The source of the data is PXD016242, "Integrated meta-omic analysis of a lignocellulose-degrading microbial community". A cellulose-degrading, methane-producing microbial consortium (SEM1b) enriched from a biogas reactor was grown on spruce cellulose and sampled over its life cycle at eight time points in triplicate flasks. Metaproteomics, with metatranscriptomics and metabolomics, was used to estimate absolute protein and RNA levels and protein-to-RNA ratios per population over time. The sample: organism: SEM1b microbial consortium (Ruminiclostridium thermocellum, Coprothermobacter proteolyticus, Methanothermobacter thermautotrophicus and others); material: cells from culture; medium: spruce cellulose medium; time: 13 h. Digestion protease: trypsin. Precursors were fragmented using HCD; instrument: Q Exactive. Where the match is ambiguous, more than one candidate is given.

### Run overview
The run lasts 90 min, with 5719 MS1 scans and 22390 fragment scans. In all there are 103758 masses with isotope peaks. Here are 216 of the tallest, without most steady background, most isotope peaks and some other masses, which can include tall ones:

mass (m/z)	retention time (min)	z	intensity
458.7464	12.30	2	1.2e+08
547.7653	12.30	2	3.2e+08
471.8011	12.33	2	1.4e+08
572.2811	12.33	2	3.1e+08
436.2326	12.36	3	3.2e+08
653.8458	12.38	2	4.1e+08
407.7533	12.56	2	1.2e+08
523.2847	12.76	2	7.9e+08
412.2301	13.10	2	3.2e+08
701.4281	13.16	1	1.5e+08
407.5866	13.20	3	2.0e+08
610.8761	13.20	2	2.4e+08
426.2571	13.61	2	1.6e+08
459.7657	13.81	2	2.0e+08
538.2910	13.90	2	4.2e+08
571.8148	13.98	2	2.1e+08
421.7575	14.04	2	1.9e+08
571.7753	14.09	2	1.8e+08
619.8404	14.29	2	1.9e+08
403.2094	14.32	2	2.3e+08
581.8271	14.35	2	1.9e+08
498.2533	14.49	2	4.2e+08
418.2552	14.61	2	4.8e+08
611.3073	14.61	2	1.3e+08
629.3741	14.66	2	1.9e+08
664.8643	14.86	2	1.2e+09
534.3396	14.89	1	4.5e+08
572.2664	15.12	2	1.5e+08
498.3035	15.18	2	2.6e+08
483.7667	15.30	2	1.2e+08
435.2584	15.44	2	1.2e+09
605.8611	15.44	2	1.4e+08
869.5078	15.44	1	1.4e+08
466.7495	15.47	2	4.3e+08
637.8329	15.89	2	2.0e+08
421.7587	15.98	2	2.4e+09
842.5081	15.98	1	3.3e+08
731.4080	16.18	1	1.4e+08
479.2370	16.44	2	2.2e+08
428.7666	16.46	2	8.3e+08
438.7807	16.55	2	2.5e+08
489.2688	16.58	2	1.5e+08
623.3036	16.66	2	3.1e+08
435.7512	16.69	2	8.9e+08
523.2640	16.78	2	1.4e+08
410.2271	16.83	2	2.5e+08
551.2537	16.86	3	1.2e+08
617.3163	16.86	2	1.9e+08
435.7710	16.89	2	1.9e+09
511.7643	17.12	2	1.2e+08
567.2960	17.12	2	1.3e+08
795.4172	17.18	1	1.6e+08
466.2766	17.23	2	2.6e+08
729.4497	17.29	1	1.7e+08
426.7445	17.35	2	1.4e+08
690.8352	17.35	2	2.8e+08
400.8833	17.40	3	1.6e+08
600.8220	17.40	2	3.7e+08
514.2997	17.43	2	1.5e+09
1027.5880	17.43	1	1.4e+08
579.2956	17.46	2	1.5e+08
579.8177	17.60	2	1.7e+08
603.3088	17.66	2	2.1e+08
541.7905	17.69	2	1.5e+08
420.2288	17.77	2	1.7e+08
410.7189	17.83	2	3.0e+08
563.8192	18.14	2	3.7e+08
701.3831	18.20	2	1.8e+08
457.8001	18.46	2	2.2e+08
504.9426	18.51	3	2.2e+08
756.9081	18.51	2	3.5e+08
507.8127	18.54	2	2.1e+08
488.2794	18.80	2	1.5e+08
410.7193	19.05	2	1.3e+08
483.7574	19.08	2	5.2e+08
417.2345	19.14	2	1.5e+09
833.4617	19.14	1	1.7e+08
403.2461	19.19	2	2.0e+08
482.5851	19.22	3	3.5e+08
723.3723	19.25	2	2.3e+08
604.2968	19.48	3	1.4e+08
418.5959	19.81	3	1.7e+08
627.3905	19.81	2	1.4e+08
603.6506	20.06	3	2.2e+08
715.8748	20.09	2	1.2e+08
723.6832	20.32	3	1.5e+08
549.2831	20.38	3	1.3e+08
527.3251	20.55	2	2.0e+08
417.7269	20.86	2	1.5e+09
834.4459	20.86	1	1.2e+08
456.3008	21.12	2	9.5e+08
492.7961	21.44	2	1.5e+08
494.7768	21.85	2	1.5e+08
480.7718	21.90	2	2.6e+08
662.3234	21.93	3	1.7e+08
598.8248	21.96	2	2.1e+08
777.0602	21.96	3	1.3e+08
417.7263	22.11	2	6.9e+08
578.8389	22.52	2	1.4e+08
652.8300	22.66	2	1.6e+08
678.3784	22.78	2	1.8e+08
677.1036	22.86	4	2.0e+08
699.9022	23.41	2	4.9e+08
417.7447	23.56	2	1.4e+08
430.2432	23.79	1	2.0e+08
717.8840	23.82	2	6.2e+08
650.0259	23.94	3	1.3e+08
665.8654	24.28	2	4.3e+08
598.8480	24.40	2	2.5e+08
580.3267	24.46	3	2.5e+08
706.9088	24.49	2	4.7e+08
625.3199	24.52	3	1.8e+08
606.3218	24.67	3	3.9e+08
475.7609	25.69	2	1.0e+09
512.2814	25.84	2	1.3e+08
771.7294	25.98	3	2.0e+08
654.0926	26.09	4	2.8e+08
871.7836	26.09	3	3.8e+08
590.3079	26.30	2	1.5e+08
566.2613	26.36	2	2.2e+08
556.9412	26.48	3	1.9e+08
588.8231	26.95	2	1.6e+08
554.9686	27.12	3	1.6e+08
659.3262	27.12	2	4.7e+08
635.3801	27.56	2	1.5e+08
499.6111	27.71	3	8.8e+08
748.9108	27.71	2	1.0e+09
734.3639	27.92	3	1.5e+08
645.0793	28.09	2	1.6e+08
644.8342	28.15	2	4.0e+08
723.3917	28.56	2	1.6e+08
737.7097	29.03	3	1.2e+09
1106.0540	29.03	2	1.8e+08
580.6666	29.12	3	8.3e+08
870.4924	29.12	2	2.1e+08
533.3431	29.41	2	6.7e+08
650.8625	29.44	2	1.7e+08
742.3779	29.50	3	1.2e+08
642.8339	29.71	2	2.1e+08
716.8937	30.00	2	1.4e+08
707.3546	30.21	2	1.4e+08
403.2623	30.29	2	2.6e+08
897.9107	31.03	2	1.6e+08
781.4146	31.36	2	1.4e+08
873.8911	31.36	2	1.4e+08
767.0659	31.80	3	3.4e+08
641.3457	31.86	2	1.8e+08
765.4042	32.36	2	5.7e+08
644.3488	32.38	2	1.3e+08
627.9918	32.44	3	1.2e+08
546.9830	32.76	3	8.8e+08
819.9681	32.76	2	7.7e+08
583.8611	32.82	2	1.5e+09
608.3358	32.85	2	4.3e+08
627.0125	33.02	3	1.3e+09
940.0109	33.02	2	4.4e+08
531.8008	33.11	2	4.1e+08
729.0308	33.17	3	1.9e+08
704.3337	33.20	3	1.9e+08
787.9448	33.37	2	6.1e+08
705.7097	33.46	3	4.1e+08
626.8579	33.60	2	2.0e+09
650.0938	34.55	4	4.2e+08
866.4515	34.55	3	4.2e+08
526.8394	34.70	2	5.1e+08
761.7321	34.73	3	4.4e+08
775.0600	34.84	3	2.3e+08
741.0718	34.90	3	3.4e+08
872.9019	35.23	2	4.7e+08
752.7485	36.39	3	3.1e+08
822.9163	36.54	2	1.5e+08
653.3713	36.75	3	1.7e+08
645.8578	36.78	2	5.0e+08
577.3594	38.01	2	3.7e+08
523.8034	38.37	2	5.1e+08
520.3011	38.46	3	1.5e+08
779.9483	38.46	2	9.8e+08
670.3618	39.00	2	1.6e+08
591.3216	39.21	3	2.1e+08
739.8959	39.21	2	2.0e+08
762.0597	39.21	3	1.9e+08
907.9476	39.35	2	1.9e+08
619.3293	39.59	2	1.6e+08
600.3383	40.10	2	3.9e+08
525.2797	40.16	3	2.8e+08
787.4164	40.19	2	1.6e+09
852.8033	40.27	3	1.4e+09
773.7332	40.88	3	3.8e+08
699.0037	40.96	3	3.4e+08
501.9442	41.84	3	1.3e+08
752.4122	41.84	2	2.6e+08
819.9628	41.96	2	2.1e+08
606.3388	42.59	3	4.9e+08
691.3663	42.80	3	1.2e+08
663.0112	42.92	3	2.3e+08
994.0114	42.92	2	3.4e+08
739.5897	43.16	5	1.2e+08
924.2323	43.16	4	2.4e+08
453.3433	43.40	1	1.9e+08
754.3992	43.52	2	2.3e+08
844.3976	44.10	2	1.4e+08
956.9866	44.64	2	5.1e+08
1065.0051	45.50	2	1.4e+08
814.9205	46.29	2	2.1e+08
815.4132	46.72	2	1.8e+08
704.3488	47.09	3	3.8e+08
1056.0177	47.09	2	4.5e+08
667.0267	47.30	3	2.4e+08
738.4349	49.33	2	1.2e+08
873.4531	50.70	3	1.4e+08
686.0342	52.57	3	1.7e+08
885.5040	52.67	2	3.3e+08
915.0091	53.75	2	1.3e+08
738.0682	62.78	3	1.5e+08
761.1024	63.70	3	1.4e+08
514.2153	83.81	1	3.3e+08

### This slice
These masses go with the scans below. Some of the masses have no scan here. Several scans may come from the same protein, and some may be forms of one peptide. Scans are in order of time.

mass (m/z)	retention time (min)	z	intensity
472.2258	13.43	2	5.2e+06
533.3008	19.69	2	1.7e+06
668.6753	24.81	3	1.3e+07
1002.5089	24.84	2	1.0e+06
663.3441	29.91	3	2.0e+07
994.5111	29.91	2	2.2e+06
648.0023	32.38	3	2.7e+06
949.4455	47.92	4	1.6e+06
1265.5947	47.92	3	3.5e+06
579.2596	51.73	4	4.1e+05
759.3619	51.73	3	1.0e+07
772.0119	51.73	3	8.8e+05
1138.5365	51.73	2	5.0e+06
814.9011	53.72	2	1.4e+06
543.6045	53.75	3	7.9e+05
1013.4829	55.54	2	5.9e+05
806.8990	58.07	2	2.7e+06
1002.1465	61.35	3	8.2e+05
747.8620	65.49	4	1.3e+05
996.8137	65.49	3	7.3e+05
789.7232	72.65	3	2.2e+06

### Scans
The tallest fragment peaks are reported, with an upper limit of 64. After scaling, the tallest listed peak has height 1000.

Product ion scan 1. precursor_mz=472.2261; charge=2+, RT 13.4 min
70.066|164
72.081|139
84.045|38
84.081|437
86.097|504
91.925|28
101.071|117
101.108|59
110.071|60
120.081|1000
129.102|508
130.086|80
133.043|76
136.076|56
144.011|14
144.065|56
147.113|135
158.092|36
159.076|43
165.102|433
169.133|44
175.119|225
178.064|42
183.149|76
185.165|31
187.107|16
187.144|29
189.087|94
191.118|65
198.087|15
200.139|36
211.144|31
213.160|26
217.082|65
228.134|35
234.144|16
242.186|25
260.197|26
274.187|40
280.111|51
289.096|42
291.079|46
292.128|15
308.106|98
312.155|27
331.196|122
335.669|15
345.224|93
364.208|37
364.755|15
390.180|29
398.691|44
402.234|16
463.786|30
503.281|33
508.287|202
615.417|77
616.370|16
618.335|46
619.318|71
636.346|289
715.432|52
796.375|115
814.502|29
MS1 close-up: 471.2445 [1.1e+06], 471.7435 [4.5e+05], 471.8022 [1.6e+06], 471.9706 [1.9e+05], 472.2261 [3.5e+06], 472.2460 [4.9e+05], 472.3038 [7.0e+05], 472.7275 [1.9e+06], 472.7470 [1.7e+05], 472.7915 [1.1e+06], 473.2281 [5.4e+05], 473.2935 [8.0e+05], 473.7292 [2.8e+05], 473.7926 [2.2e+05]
Assignment: FC[Carbamidomethyl]QYAVR
Reliability: almost certain, 99%
Other possibilities: none found
Peak labels: immonium V = 72.081, immonium Q-NH3 = 84.045, immonium Q = 101.071, immonium F = 120.081, immonium C(cam) = 133.043, immonium Y = 136.076, y1-NH3 = 158.092, y1 = 175.119, y2 = 274.187, a2 = 280.111, b2 = 308.106, y3 = 345.224, y6-NH3²⁺ = 390.180, y6²⁺ = 398.691, y4 = 508.287, y5-NH3 = 619.318, y5 = 636.346, y6 = 796.375
Likely interfering peptide: KVVITAPSK [z=2] - y1 = 147.113, y2 = 234.144, y3 = 331.196, y4 = 402.234, y5 = 503.281, y6 = 616.370, y7 = 715.432, y8 = 814.502

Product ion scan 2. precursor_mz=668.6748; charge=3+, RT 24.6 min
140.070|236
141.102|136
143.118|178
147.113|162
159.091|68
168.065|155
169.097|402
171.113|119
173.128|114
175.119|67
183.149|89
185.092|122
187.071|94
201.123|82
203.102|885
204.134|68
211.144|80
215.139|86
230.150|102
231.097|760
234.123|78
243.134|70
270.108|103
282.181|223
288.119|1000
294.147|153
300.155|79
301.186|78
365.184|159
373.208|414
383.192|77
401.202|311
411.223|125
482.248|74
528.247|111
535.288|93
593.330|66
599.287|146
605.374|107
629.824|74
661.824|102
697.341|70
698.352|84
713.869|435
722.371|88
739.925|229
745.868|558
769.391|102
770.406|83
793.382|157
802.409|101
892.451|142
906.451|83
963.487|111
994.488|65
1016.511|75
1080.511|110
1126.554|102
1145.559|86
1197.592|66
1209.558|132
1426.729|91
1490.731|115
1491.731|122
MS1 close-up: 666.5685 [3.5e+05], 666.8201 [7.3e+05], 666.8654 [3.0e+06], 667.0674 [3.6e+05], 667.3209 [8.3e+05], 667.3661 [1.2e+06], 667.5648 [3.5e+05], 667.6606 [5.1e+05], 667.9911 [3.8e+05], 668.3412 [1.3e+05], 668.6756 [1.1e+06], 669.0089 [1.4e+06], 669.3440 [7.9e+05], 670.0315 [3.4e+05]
Assignment: TEGIIPAIESSHAVAYAM[Oxidation]K
Reliability: almost certain, 99%
Other possibilities: none found
Peak labels: int. PA-CO = 141.102, int. GI-CO = 143.118, y1 = 147.113, int. PA = 169.097, int. GI = 171.113, int. IP-CO = 183.149, int. EG = 187.071, a2 = 203.102, int. IP = 211.144, int. IE-CO = 215.139, y2-CH4SO = 230.150, b2 = 231.097, int. IE = 243.134, b3-H2O = 270.108, int. IPA = 282.181, b3 = 288.119, y2 = 294.147, int. EGI = 300.155, y3-CH4SO = 301.186, y3 = 365.184, a4 = 373.208, b4-H2O = 383.192, b4 = 401.202, int. PAIE = 411.223, y4 = 528.247, y5-CH4SO = 535.288, b6-H2O = 593.330, y5 = 599.287, y12-CH4SO²⁺ = 629.824, y12²⁺ = 661.824, y13²⁺ = 697.341, y6 = 698.352, y14-CH4SO²⁺ = 713.869, y14²⁺ = 745.868, y7 = 769.391, y15-CH4SO²⁺ = 770.406, y15²⁺ = 802.409, y8 = 906.451, y10-CH4SO = 1016.511, y10 = 1080.511, y11-CH4SO = 1145.559, y11 = 1209.558, y14-CH4SO = 1426.729, y14 = 1490.731, y14+i = 1491.731

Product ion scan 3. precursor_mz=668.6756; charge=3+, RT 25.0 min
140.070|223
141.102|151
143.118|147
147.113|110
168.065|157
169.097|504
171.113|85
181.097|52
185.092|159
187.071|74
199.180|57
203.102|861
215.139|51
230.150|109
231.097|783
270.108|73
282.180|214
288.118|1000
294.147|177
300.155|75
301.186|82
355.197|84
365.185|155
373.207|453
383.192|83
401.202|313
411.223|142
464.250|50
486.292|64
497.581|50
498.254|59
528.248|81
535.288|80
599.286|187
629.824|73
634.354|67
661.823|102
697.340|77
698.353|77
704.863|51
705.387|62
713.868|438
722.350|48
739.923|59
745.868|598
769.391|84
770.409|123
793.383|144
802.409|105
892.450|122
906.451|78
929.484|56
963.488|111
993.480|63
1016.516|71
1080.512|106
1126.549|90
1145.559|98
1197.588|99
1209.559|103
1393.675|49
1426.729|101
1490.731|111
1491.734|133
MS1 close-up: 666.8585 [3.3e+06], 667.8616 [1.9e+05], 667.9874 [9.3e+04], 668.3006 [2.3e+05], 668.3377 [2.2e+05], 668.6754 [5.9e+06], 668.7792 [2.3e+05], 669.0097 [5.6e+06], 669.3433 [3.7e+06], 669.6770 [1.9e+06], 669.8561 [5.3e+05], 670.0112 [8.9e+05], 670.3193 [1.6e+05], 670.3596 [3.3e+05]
The same precursor as scan 2 and at about the same time. Recurring here: scan 2's y8, y10, y11, y12²⁺, y13²⁺, y14, y14²⁺ and y15²⁺.
Assignment: TEGIIPAIESSHAVAYAM[Oxidation]K
Reliability: almost certain, 99%
Other possibilities: none found
Peak labels: int. PA-CO = 141.102, int. GI-CO = 143.118, y1 = 147.113, int. PA = 169.097, int. GI = 171.113, int. EG = 187.071, a2 = 203.102, y2-CH4SO = 230.150, b2 = 231.097, b3-H2O = 270.108, int. IPA = 282.180, b3 = 288.118, y2 = 294.147, int. EGI = 300.155, y3-CH4SO = 301.186, y3 = 365.185, a4 = 373.207, b4-H2O = 383.192, b4 = 401.202, int. PAIE = 411.223, y4-CH4SO = 464.250, int. PAIES = 498.254, y4 = 528.248, y5-CH4SO = 535.288, y5 = 599.286, y12-CH4SO²⁺ = 629.824, y6-CH4SO = 634.354, y12²⁺ = 661.823, y13²⁺ = 697.340, y6 = 698.353, y7-CH4SO = 705.387, y14-CH4SO²⁺ = 713.868, y14²⁺ = 745.868, y7 = 769.391, y15-CH4SO²⁺ = 770.409, y15²⁺ = 802.409, y8 = 906.451, y9-CH4SO = 929.484, y9 = 993.480, y10-CH4SO = 1016.516, y10 = 1080.512, y11-CH4SO = 1145.559, y11 = 1209.559, y13 = 1393.675, y14-CH4SO = 1426.729, y14 = 1490.731, y14+i = 1491.734

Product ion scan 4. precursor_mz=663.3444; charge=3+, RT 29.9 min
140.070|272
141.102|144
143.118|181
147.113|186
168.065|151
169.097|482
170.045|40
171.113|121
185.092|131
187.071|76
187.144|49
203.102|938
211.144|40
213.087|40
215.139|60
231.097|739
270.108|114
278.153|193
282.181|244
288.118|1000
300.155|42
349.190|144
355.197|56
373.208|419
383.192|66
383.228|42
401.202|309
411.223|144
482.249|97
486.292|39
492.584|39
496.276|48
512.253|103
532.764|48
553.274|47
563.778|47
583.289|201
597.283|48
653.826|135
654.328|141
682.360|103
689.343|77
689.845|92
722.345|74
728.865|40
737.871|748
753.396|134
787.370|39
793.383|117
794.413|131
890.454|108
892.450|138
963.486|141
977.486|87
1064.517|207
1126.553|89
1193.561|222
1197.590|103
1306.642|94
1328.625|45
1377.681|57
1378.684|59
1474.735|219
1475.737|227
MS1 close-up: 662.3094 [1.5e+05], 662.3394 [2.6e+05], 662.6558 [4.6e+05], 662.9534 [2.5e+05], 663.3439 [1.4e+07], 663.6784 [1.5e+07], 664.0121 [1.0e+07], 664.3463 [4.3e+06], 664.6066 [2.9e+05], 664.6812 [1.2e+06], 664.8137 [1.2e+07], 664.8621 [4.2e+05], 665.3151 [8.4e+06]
Relative to scan 2, this peptide measures about 15.99 Da lighter. Shared peaks include that scan's b2, b3, b4 and y1. Shifted by that mass: that scan's y2 to 278.153, y3 to 349.190, y4 to 512.253, y5 to 583.289, y6 to 682.360.
Assignment: TEGIIPAIESSHAVAYAMK
Reliability: almost certain, 99%
Other possibilities: none found
Peak labels: int. PA-CO = 141.102, int. GI-CO = 143.118, y1 = 147.113, int. PA = 169.097, int. GI = 171.113, int. EG = 187.071, a2 = 203.102, int. IP = 211.144, b2-H2O = 213.087, b2 = 231.097, b3-H2O = 270.108, y2 = 278.153, int. IPA = 282.181, b3 = 288.118, int. EGI = 300.155, y3 = 349.190, a4 = 373.208, b4-H2O = 383.192, b4 = 401.202, int. PAIE = 411.223, b5-H2O = 496.276, y4 = 512.253, y10²⁺ = 532.764, y5 = 583.289, y11²⁺ = 597.283, y6 = 682.360, y13²⁺ = 689.343, y13²⁺+i = 689.845, y14-H2O²⁺ = 728.865, y14²⁺ = 737.871, y7 = 753.396, y15²⁺ = 794.413, y8 = 890.454, y9 = 977.486, y10 = 1064.517, y11 = 1193.561, y13 = 1377.681, y13+i = 1378.684, y14 = 1474.735, y14+i = 1475.737

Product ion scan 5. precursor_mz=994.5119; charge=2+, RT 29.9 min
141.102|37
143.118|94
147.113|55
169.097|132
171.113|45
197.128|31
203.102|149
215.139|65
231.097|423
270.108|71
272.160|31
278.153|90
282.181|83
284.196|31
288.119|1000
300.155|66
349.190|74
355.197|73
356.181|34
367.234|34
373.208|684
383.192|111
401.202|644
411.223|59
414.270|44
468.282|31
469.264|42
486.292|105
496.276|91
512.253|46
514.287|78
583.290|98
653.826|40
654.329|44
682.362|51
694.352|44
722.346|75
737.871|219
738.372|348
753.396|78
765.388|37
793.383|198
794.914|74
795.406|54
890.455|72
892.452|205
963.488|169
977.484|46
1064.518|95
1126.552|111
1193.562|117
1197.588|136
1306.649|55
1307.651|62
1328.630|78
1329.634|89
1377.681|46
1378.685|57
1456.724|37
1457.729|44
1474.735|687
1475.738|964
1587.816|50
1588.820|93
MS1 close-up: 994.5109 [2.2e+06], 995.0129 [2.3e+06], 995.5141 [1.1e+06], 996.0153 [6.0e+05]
Same neutral mass as scan 4, at another charge and at about the same time. The peaks in common include scan 4's y7, y8, y9, y10, y11, y13, y14 and y14²⁺.
Assignment: TEGIIPAIESSHAVAYAMK
Reliability: almost certain, 99%
Other possibilities: none found
Peak labels: int. PA-CO = 141.102, int. GI-CO = 143.118, y1 = 147.113, int. PA = 169.097, int. GI = 171.113, a2 = 203.102, b2 = 231.097, b3-H2O = 270.108, y2 = 278.153, int. IPA = 282.181, int. GII = 284.196, b3 = 288.119, int. EGI = 300.155, y3 = 349.190, a4 = 373.208, b4-H2O = 383.192, b4 = 401.202, int. PAIE = 411.223, a5 = 486.292, b5-H2O = 496.276, y4 = 512.253, b5 = 514.287, y5 = 583.290, y6 = 682.362, y14²⁺ = 737.871, y14²⁺+i = 738.372, y7 = 753.396, y8 = 890.455, y9 = 977.484, y10 = 1064.518, y11 = 1193.562, y13 = 1377.681, y13+i = 1378.685, y14-H2O = 1456.724, y14-H2O+i = 1457.729, y14 = 1474.735, y14+i = 1475.738, y15 = 1587.816, y15+i = 1588.820

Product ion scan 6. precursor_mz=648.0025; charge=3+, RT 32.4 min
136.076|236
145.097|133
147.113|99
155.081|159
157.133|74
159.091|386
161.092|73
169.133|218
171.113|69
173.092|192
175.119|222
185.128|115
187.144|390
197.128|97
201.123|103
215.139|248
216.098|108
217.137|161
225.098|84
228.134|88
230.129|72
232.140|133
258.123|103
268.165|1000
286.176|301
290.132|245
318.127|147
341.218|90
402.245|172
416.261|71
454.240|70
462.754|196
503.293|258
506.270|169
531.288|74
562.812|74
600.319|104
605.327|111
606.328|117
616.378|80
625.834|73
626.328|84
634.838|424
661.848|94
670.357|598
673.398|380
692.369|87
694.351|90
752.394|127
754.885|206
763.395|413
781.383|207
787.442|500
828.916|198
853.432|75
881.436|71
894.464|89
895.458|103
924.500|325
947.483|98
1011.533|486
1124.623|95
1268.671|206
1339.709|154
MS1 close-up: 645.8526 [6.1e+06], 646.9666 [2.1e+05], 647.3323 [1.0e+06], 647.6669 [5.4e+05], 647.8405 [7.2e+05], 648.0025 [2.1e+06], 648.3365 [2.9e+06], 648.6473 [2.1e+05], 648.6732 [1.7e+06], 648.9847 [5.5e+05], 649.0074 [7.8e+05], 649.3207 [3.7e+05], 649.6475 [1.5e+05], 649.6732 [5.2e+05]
Assignment: ATLMWAGSISHNGLTGLGR
Reliability: almost certain, 99%
Other possibilities: none found
Peak labels: a2 = 145.097, b2-H2O = 155.081, immonium W = 159.091, int. GL = 171.113, b2 = 173.092, y1 = 175.119, int. TL-CO = 187.144, int. TL-H2O = 197.128, int. SI = 201.123, int. TL = 215.139, int. AGS = 216.098, int. SH = 225.098, int. GLG = 228.134, int. WA-CO = 230.129, y2 = 232.140, int. WA = 258.123, b3-H2O = 268.165, b3 = 286.176, int. MW-CO = 290.132, int. MW = 318.127, y4 = 402.245, y9-NH3²⁺ = 454.240, y9²⁺ = 462.754, y5 = 503.293, y10²⁺ = 506.270, y11²⁺ = 562.812, y12²⁺ = 606.328, y6 = 616.378, y13-H2O²⁺ = 625.834, y13-NH3²⁺ = 626.328, y13²⁺ = 634.838, y14-NH3²⁺ = 661.848, y14²⁺ = 670.357, y7 = 673.398, y15-NH3²⁺ = 754.885, y15²⁺ = 763.395, y8 = 787.442, y16²⁺ = 828.916, y9 = 924.500, y10 = 1011.533, y11 = 1124.623, y13 = 1268.671, y14 = 1339.709

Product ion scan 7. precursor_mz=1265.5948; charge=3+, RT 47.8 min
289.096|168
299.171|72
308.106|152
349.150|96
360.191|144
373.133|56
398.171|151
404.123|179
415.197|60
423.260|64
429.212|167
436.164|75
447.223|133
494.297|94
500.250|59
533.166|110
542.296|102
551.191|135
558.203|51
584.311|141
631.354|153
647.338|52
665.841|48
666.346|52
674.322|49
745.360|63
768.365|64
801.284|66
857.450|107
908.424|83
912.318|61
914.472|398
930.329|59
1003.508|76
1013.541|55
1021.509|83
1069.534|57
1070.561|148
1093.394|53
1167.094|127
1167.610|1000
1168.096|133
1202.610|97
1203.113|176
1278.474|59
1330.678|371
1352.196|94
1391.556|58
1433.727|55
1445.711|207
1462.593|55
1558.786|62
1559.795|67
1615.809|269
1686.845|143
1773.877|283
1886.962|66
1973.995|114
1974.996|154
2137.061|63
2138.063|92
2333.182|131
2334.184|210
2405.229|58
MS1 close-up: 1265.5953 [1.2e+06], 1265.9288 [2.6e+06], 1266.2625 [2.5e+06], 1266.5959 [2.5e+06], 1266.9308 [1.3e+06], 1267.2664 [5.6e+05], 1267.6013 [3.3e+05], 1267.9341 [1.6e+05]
Assignment: SYFC[Carbamidomethyl]QDEYGQIAPVYSISAGLDYPGVGPEHAYLK
Reliability: almost certain, 99%
Other possibilities: none found
Peak labels: int. C[Carbamidomethyl]Q = 289.096, int. GQI = 299.171, int. FC[Carbamidomethyl] = 308.106, int. YGQ = 349.150, int. PVY = 360.191, int. QDE = 373.133, b3 = 398.171, int. C[Carbamidomethyl]QD = 404.123, y3 = 423.260, int. FC[Carbamidomethyl]Q = 436.164, int. PVYS = 447.223, y4 = 494.297, int. C[Carbamidomethyl]QDE = 533.166, int. FC[Carbamidomethyl]QD = 551.191, b4 = 558.203, y11²⁺ = 584.311, y5 = 631.354, int. PVYSIS = 647.338, y12²⁺ = 665.841, y12²⁺+i = 666.346, b6 = 801.284, y7 = 857.450, b7-H2O = 912.318, y8 = 914.472, b7 = 930.329, y9 = 1013.541, y10 = 1070.561, b8 = 1093.394, y22²⁺ = 1167.094, y11 = 1167.610, y23²⁺ = 1202.610, y23²⁺+i = 1203.113, b10 = 1278.474, y12 = 1330.678, b11 = 1391.556, y13 = 1445.711, b12 = 1462.593, y14 = 1558.786, y14+i = 1559.795, y15 = 1615.809, y16 = 1686.845, y17 = 1773.877, y18 = 1886.962, y19 = 1973.995, y19+i = 1974.996, y20 = 2137.061, y20+i = 2138.063, y22 = 2333.182, y22+i = 2334.184

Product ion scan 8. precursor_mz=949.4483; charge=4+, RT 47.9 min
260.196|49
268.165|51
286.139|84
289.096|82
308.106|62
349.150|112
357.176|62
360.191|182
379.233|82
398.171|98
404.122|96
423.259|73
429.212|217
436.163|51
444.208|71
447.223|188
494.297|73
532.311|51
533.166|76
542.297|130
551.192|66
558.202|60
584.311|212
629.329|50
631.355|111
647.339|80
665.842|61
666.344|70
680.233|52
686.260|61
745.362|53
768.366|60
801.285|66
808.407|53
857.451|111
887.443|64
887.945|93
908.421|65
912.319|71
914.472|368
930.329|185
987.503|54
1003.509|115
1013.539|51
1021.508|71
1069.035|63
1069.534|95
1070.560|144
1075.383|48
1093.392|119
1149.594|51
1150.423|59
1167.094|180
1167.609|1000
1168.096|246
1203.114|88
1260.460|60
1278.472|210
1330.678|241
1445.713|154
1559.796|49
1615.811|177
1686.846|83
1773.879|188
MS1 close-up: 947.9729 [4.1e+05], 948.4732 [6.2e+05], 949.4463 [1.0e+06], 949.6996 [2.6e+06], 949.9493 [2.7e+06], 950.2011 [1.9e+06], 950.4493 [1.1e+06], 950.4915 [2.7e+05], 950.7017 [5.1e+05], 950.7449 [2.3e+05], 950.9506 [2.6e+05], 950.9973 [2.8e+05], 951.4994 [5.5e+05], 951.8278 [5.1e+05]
The same neutral mass as scan 7, in a different charge state and at about the same time. Shared peaks include that scan's y11²⁺, y12, y12²⁺, y13, y15, y16, y17 and y22²⁺.
Assignment: SYFC[Carbamidomethyl]QDEYGQIAPVYSISAGLDYPGVGPEHAYLK
Reliability: almost certain, 99%
Other possibilities: none found
Peak labels: y2 = 260.196, int. APV = 268.165, int. GLD = 286.139, int. C[Carbamidomethyl]Q = 289.096, int. FC[Carbamidomethyl] = 308.106, int. YGQ = 349.150, int. AGLD = 357.176, int. PVY = 360.191, b3 = 398.171, int. C[Carbamidomethyl]QD = 404.122, y3 = 423.259, int. FC[Carbamidomethyl]Q = 436.163, int. PVYS = 447.223, y4 = 494.297, int. C[Carbamidomethyl]QDE = 533.166, int. FC[Carbamidomethyl]QD = 551.192, b4 = 558.202, y11²⁺ = 584.311, y5 = 631.355, int. PVYSIS = 647.339, y12²⁺ = 665.842, y12²⁺+i = 666.344, b5 = 686.260, b6 = 801.285, y15²⁺ = 808.407, y7 = 857.451, y17²⁺ = 887.443, y17²⁺+i = 887.945, b7-H2O = 912.319, y8 = 914.472, b7 = 930.329, y19²⁺ = 987.503, y9 = 1013.539, y20²⁺ = 1069.035, y20²⁺+i = 1069.534, y10 = 1070.560, b8-H2O = 1075.383, b8 = 1093.392, y11-H2O = 1149.594, b9 = 1150.423, y22²⁺ = 1167.094, y11 = 1167.609, b10-H2O = 1260.460, b10 = 1278.472, y12 = 1330.678, y13 = 1445.713, y15 = 1615.811, y16 = 1686.846, y17 = 1773.879

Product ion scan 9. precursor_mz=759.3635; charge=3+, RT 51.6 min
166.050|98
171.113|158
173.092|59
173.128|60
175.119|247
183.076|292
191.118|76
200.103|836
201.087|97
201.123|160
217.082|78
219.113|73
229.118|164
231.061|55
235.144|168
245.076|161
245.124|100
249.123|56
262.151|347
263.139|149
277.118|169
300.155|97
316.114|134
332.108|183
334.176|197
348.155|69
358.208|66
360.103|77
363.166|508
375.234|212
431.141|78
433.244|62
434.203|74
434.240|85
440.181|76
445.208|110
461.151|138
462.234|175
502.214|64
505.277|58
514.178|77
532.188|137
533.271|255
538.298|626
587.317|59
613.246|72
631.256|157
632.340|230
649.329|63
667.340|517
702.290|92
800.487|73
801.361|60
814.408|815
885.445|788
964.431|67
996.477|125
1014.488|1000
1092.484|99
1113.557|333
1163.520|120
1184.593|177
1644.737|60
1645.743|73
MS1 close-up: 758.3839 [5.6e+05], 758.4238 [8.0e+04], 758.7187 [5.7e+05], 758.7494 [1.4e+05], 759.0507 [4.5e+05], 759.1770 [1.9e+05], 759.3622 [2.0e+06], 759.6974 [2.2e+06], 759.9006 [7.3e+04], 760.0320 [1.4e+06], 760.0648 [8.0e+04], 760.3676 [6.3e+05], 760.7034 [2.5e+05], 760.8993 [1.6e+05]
Assignment: AQYVAVTDDEAVEAFEYLSR
Reliability: almost certain, 99%
Other possibilities: none found
Peak labels: int. VA = 171.113, int. EA-CO = 173.092, int. VT-CO = 173.128, y1 = 175.119, b2-NH3 = 183.076, int. AF-CO = 191.118, b2 = 200.103, int. EA = 201.087, int. VT = 201.123, int. TD = 217.082, int. AF = 219.113, int. VE = 229.118, int. DD = 231.061, int. YV-CO = 235.144, int. DE = 245.076, y2-NH3 = 245.124, int. FE-CO = 249.123, y2 = 262.151, int. YV = 263.139, int. FE = 277.118, int. EAV = 300.155, int. DEA = 316.114, int. TDD = 332.108, y5²⁺ = 334.176, int. EAF = 348.155, y3-NH3 = 358.208, int. DDE = 360.103, b3 = 363.166, y3 = 375.234, int. DDEA = 431.141, int. YVAV = 433.244, a4 = 434.240, int. FEY = 440.181, b4-NH3 = 445.208, int. TDDE = 461.151, b4 = 462.234, a5 = 505.277, b5 = 533.271, y4 = 538.298, b6 = 632.340, y5-H2O = 649.329, y5 = 667.340, y6 = 814.408, y7 = 885.445, y8-H2O = 996.477, y8 = 1014.488, b10 = 1092.484, y9 = 1113.557, b11 = 1163.520, y10 = 1184.593, y14 = 1644.737, y14+i = 1645.743

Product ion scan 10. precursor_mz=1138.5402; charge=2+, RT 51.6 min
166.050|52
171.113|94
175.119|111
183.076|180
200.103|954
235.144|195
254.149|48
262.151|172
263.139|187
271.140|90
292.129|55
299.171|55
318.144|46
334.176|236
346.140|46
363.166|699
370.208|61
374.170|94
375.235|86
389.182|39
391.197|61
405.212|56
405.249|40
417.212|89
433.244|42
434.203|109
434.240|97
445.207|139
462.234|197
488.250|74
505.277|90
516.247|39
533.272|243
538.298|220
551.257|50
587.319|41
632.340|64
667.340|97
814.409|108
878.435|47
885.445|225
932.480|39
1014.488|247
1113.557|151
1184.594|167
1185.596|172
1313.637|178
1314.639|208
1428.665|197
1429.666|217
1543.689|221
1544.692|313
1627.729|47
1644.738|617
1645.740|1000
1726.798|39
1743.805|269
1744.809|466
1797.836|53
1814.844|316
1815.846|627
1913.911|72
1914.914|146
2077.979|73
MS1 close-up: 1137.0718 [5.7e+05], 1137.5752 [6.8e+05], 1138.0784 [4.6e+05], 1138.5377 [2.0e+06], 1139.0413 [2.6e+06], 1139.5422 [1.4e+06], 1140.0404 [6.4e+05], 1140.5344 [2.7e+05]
Same neutral mass as scan 9, in a different charge state and at about the same time. Recurring here: scan 9's y4, y5, y6, y7, y8, y9, y10 and y14.
Assignment: AQYVAVTDDEAVEAFEYLSR
Reliability: almost certain, 99%
Other possibilities: none found
Peak labels: int. VA = 171.113, y1 = 175.119, b2-NH3 = 183.076, b2 = 200.103, int. YV-CO = 235.144, y2 = 262.151, int. YV = 263.139, int. QY = 292.129, int. YVA = 334.176, b3-NH3 = 346.140, b3 = 363.166, y3 = 375.235, int. QYV = 391.197, int. YVAV = 433.244, a4 = 434.240, b4-NH3 = 445.207, b4 = 462.234, a5 = 505.277, b5-NH3 = 516.247, b5 = 533.272, y4 = 538.298, b6 = 632.340, y5 = 667.340, y6 = 814.409, y7 = 885.445, y8 = 1014.488, y9 = 1113.557, y10 = 1184.594, y10+i = 1185.596, y11 = 1313.637, y11+i = 1314.639, y12 = 1428.665, y12+i = 1429.666, y13 = 1543.689, y13+i = 1544.692, y14 = 1644.738, y14+i = 1645.740, y15 = 1743.805, y15+i = 1744.809, y16 = 1814.844, y16+i = 1815.846, y17 = 1913.911, y17+i = 1914.914

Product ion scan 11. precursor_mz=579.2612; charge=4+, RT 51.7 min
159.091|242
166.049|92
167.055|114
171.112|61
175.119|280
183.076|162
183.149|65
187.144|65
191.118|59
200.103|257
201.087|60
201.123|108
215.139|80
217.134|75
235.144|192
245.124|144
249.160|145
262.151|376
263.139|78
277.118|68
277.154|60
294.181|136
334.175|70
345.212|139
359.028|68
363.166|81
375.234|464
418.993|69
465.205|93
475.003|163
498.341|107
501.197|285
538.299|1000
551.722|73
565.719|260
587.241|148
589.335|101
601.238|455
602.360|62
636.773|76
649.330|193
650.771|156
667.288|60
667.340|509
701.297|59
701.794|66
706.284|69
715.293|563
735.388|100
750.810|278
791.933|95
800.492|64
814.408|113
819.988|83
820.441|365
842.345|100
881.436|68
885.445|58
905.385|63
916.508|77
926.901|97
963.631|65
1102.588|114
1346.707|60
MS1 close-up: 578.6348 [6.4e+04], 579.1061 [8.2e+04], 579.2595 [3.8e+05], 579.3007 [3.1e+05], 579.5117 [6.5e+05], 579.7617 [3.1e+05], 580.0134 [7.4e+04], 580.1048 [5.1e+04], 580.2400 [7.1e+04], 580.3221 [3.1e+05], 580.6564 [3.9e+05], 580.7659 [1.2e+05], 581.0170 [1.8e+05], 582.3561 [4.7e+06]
Relative to scan 9, this peptide measures about 37.95 Da heavier. The peaks in common include scan 9's y1, y2, y3, y4, y5, y5²⁺, y6 and y7.
Assignment: AQYVAVTDDEAVEAFEYLSR plus a calcium ion in place of two protons (+37.947 Da), site not determined
Reliability: highly likely, 90%
Other possibilities: none found
Peak labels: y1 = 175.119, b2-NH3 = 183.076, b2 = 200.103, y2-NH3 = 245.124, y2 = 262.151, y5²⁺ = 334.175, b3 = 363.166, y3 = 375.234, y4 = 538.299, y5-H2O = 649.330, y5 = 667.340, y6 = 814.408, y7 = 885.445, y16²⁺ = 926.901

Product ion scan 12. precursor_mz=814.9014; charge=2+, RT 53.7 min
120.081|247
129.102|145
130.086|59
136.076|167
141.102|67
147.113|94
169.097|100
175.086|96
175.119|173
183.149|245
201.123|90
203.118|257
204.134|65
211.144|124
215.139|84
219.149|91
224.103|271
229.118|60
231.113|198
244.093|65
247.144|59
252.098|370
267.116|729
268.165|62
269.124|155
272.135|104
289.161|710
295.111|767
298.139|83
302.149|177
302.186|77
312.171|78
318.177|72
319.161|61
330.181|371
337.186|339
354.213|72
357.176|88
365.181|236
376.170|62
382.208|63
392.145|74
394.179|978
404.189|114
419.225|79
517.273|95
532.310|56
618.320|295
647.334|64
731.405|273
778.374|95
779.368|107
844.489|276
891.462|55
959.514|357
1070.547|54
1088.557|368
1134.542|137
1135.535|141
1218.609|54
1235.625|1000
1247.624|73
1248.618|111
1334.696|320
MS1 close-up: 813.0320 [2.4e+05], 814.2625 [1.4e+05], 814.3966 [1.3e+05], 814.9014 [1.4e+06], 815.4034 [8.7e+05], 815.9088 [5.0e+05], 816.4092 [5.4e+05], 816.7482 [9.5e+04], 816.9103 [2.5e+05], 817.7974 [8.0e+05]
Assignment: M[Oxidation]FVFEDILTLDNR
Reliability: almost certain, 99%
Other possibilities: none found
Peak labels: immonium F = 120.081, y1 = 175.119, int. DI-CO = 201.123, int. LT = 215.139, int. FV-CO = 219.149, int. DI = 229.118, b2-CH4SO = 231.113, int. FV = 247.144, a2 = 267.116, y2-NH3 = 272.135, y2 = 289.161, b2 = 295.111, b3-CH4SO = 330.181, b3-H2O = 376.170, int. FED = 392.145, b3 = 394.179, y3 = 404.189, y4 = 517.273, y5 = 618.320, y6 = 731.405, y7 = 844.489, y8 = 959.514, y9-H2O = 1070.547, y9 = 1088.557, y10-NH3 = 1218.609, y10 = 1235.625, y11 = 1334.696

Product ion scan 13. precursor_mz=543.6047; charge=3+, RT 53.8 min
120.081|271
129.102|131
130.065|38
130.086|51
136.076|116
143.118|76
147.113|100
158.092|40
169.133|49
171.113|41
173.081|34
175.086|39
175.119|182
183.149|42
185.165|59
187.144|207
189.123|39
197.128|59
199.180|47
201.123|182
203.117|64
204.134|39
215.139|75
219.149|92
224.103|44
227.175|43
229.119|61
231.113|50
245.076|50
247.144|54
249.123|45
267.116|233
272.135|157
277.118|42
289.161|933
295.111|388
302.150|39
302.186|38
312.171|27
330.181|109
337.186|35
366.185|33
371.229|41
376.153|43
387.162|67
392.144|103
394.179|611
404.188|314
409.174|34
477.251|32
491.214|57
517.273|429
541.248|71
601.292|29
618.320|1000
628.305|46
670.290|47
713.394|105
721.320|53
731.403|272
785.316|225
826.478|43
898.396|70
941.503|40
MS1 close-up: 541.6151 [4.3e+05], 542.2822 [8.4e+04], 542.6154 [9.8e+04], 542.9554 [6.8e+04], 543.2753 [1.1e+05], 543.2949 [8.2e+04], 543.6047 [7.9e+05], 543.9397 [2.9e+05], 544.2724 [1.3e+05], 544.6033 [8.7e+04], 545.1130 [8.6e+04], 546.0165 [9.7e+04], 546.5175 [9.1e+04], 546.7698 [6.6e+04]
Same neutral mass as scan 12, at another charge and at about the same time. Shared peaks include scan 12's b2, b3, y1, y2, y3, y4, y5 and y6.
Assignment: M[Oxidation]FVFEDILTLDNR
Reliability: almost certain, 99%
Other possibilities: none found
Peak labels: immonium F = 120.081, y1-NH3 = 158.092, y1 = 175.119, int. LT-CO = 187.144, int. LT-H2O = 197.128, int. IL-CO = 199.180, int. DI-CO = 201.123, int. LT = 215.139, int. FV-CO = 219.149, int. IL = 227.175, int. DI = 229.119, b2-CH4SO = 231.113, int. ED = 245.076, int. FV = 247.144, int. FE-CO = 249.123, a2 = 267.116, y2-NH3 = 272.135, int. FE = 277.118, y2 = 289.161, b2 = 295.111, b3-CH4SO = 330.181, a3 = 366.185, y3-NH3 = 387.162, int. FED = 392.144, b3 = 394.179, y3 = 404.188, b4-CH4SO = 477.251, int. VFED = 491.214, y4 = 517.273, b4 = 541.248, y5-NH3 = 601.292, y5 = 618.320, b5 = 670.290, y6-H2O = 713.394, b6-CH4SO = 721.320, y6 = 731.403, b6 = 785.316, y7-H2O = 826.478, b7 = 898.396, y8-H2O = 941.503

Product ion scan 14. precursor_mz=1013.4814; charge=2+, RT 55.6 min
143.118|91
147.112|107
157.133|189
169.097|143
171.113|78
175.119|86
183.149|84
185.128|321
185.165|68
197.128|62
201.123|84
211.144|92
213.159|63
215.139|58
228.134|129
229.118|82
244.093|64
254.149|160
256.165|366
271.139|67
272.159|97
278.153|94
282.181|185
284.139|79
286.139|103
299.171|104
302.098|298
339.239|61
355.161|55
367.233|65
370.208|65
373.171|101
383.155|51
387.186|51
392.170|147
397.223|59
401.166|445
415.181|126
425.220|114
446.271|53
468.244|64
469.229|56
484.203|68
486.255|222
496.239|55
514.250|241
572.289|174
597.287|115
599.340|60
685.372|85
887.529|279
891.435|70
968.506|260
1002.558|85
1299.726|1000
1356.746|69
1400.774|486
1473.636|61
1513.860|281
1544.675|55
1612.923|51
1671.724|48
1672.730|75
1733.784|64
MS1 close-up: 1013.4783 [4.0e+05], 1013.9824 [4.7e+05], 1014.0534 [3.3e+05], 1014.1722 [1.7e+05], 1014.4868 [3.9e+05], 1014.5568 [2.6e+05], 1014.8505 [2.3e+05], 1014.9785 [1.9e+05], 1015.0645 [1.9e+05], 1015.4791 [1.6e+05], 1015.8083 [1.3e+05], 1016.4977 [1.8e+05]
Assignment: AIAVGAANDC[Carbamidomethyl]DPWLFFMK
Reliability: almost certain, 99%
Other possibilities: none found
Peak labels: y1 = 147.112, a2 = 157.133, b2 = 185.128, int. AVG = 228.134, b3 = 256.165, y2 = 278.153, int. AVGA = 299.171, int. PWL = 397.223, y3 = 425.220, y4 = 572.289, y5 = 685.372, y7 = 968.506, y14 = 1671.724, y14+i = 1672.730

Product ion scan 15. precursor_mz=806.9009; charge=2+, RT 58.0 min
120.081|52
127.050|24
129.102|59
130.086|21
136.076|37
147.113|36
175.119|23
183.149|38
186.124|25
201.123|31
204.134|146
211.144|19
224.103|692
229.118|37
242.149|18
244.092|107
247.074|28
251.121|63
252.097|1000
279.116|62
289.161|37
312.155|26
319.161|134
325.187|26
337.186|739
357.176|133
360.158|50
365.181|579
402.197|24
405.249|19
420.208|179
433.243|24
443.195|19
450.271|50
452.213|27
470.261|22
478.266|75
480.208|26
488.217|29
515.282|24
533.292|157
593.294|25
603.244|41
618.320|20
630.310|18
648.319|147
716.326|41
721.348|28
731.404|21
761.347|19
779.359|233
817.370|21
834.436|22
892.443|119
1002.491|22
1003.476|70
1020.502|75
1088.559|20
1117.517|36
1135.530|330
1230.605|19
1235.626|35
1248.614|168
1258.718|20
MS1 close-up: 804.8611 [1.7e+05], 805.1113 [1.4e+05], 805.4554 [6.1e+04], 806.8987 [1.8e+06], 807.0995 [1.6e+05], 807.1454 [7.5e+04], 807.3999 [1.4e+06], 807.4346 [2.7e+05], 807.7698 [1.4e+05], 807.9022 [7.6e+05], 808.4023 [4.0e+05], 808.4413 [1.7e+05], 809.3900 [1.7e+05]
Relative to scan 12, the neutral mass is about 16.00 Da lighter. Shared peaks include scan 12's y1, y2, y5, y6, y9 and y10. Moved by the same mass: scan 12's b2 to 279.116.
Assignment: MFVFEDILTLDNR
Reliability: highly likely, 90%
Other possibilities: none found
Peak labels: immonium F = 120.081, y1 = 175.119, a2 = 251.121, b2 = 279.116, y2 = 289.161, y5 = 618.320, y6 = 731.404, y9 = 1088.559, y10 = 1235.626

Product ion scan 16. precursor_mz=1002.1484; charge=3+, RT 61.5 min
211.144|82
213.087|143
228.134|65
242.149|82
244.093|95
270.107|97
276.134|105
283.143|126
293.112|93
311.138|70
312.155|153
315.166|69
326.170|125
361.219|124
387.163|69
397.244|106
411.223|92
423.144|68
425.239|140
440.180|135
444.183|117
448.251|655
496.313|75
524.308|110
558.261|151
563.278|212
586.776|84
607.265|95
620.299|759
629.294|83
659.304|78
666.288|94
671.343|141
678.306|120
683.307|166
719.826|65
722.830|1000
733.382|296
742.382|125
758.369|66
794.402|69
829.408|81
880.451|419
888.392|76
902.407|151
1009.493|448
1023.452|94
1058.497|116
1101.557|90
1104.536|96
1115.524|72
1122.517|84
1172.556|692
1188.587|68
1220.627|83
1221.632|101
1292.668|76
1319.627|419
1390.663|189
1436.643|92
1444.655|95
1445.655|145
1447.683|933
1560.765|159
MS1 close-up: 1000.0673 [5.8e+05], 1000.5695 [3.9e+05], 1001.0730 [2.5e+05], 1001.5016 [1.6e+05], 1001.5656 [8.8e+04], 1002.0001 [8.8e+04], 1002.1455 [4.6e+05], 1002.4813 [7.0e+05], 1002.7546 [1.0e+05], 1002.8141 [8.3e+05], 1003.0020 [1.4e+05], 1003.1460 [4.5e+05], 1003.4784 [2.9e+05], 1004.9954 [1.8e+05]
Assignment: LPDVVM[Oxidation]AC[Carbamidomethyl]VGGGSNAIGAFYEFIGDSSVR
Reliability: almost certain, 99%
Other possibilities: none found
Peak labels: b2 = 211.144, int. PD = 213.087, int. AIG = 242.149, int. GAF = 276.134, int. FY-CO = 283.143, int. YE = 293.112, int. FY = 311.138, int. PDV = 312.155, b3 = 326.170, y3 = 361.219, a4 = 397.244, int. PDVV = 411.223, b4 = 425.239, int. FYE = 440.180, y4 = 448.251, a5 = 496.313, b5 = 524.308, int. PDVVM[Oxidation] = 558.261, y5 = 563.278, y6 = 620.299, int. PDVVM[Oxidation]A = 629.294, b6 = 671.343, y7 = 733.382, b7 = 742.382, y8 = 880.451, b8 = 902.407, y9 = 1009.493, b10 = 1058.497, b11 = 1115.524, y11 = 1319.627, y12 = 1390.663, b15 = 1444.655, b15+i = 1445.655, y13 = 1447.683, y14 = 1560.765

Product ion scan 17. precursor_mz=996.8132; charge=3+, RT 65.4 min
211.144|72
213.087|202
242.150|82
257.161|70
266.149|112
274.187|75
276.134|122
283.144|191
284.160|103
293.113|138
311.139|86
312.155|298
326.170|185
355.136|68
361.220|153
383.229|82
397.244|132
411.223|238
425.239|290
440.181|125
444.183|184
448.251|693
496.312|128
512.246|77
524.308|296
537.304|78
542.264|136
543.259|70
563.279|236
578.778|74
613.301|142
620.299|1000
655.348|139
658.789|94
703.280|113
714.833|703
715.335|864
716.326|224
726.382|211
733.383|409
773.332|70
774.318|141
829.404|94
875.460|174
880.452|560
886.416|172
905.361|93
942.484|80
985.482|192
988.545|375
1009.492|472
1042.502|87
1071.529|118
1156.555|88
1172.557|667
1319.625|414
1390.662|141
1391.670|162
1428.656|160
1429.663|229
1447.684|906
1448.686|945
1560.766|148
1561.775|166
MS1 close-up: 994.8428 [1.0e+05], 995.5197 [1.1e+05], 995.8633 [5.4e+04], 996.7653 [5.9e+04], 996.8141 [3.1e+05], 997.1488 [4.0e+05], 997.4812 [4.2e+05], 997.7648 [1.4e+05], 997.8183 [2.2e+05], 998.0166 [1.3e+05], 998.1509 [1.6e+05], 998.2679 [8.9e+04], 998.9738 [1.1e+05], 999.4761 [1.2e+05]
Relative to scan 16, the neutral mass is about 16.01 Da lighter. The peaks in common include that scan's y6, y7, y8, y9, y11, y12, y13 and y14. Shifted by that mass: scan 16's b6 to 655.348, b7 to 726.382, b8 to 886.416, b10 to 1042.502, b15 to 1428.656.
Assignment: LPDVVMAC[Carbamidomethyl]VGGGSNAIGAFYEFIGDSSVR
Reliability: almost certain, 99%
Other possibilities: none found
Peak labels: b2 = 211.144, int. PD = 213.087, int. AIG = 242.150, y2-NH3 = 257.161, y2 = 274.187, int. GAF = 276.134, int. FY-CO = 283.144, int. YE = 293.113, int. FY = 311.139, int. PDV = 312.155, b3 = 326.170, y3 = 361.220, a4 = 397.244, int. PDVV = 411.223, b4 = 425.239, int. FYE = 440.181, y4 = 448.251, a5 = 496.312, b5 = 524.308, int. PDVVM = 542.264, y5 = 563.279, int. PDVVMA = 613.301, y6 = 620.299, b6 = 655.348, y13-H2O²⁺ = 715.335, b7 = 726.382, y7 = 733.383, y8 = 880.452, b8 = 886.416, b9 = 985.482, y9 = 1009.492, b10 = 1042.502, b12 = 1156.555, y10 = 1172.557, y11 = 1319.625, y12 = 1390.662, y12+i = 1391.670, b15 = 1428.656, y13-H2O = 1429.663, y13 = 1447.684, y13+i = 1448.686, y14 = 1560.766, y14+i = 1561.775

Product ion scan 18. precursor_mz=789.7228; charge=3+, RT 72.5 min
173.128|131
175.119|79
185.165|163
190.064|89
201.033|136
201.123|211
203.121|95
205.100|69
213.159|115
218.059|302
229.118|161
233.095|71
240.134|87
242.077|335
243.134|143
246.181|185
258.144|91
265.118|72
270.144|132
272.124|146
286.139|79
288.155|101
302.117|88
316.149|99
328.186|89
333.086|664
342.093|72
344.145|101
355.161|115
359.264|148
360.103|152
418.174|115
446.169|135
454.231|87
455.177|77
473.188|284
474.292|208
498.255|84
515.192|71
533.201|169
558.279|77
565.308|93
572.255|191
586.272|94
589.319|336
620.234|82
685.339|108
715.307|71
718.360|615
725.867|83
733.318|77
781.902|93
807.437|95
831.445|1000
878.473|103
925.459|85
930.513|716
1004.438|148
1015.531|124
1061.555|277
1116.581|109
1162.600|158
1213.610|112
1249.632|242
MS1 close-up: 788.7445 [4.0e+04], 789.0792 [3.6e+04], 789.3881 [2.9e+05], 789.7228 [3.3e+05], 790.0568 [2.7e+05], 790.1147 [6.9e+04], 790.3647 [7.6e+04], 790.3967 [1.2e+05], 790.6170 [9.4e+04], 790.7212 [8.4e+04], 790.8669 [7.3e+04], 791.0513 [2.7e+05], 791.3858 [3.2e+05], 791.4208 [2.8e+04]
Assignment: unknown

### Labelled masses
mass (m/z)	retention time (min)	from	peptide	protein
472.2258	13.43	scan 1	FC[Carbamidomethyl]QYAVR	Iron-containing alcohol dehydrogenase (L7VLX4)
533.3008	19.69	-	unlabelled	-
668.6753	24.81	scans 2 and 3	TEGIIPAIESSHAVAYAM[Oxidation]K	trpB
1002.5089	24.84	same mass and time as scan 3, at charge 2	TEGIIPAIESSHAVAYAM[Oxidation]K	trpB
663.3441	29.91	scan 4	TEGIIPAIESSHAVAYAMK	trpB
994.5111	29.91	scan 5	TEGIIPAIESSHAVAYAMK	trpB
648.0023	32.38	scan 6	ATLMWAGSISHNGLTGLGR	Iron-containing alcohol dehydrogenase (L7VLX4)
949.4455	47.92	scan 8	SYFC[Carbamidomethyl]QDEYGQIAPVYSISAGLDYPGVGPEHAYLK	trpB
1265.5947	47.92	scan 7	SYFC[Carbamidomethyl]QDEYGQIAPVYSISAGLDYPGVGPEHAYLK	trpB
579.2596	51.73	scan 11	AQYVAVTDDEAVEAFEYLSR + a calcium ion in place of two protons (+37.947 Da) (site open)	trpB
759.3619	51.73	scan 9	AQYVAVTDDEAVEAFEYLSR	trpB
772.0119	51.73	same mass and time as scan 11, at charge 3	AQYVAVTDDEAVEAFEYLSR, carrying a calcium ion in place of two protons (+37.947 Da) at an undetermined site	trpB
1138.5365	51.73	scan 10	AQYVAVTDDEAVEAFEYLSR	trpB
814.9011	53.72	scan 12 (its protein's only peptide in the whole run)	M[Oxidation]FVFEDILTLDNR	Flagellar motor switch protein FliG (A3DCM5) (rests on one peptide)
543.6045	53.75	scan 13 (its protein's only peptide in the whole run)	M[Oxidation]FVFEDILTLDNR	Flagellar motor switch protein FliG (A3DCM5) (rests on one peptide)
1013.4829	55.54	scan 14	AIAVGAANDC[Carbamidomethyl]DPWLFFMK	Iron-containing alcohol dehydrogenase (L7VLX4)
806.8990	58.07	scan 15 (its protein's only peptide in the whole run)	MFVFEDILTLDNR	Flagellar motor switch protein FliG (A3DCM5) (rests on one peptide)
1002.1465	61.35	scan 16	LPDVVM[Oxidation]AC[Carbamidomethyl]VGGGSNAIGAFYEFIGDSSVR	trpB
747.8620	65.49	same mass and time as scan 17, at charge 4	LPDVVMAC[Carbamidomethyl]VGGGSNAIGAFYEFIGDSSVR	trpB
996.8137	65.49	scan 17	LPDVVMAC[Carbamidomethyl]VGGGSNAIGAFYEFIGDSSVR	trpB
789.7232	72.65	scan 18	unlabelled	-

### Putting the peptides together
- Scans 1, 6 and 14: 3 peptides of Iron-containing alcohol dehydrogenase (Cst_c22250, L7VLX4, Thermoclostridium stercorarium). These scans cover residues 107-124, 243-261 and 306-312 of its 393 residues.
- Scans 2, 3, 4, 5, 7, 8, 9, 10, 11, 16 and 17: 4 peptides of Tryptophan synthase beta chain (trpB, A3DFB4, Acetivibrio thermocellus). These scans cover residues 221-249, 282-315 and 320-358 of its 394 residues.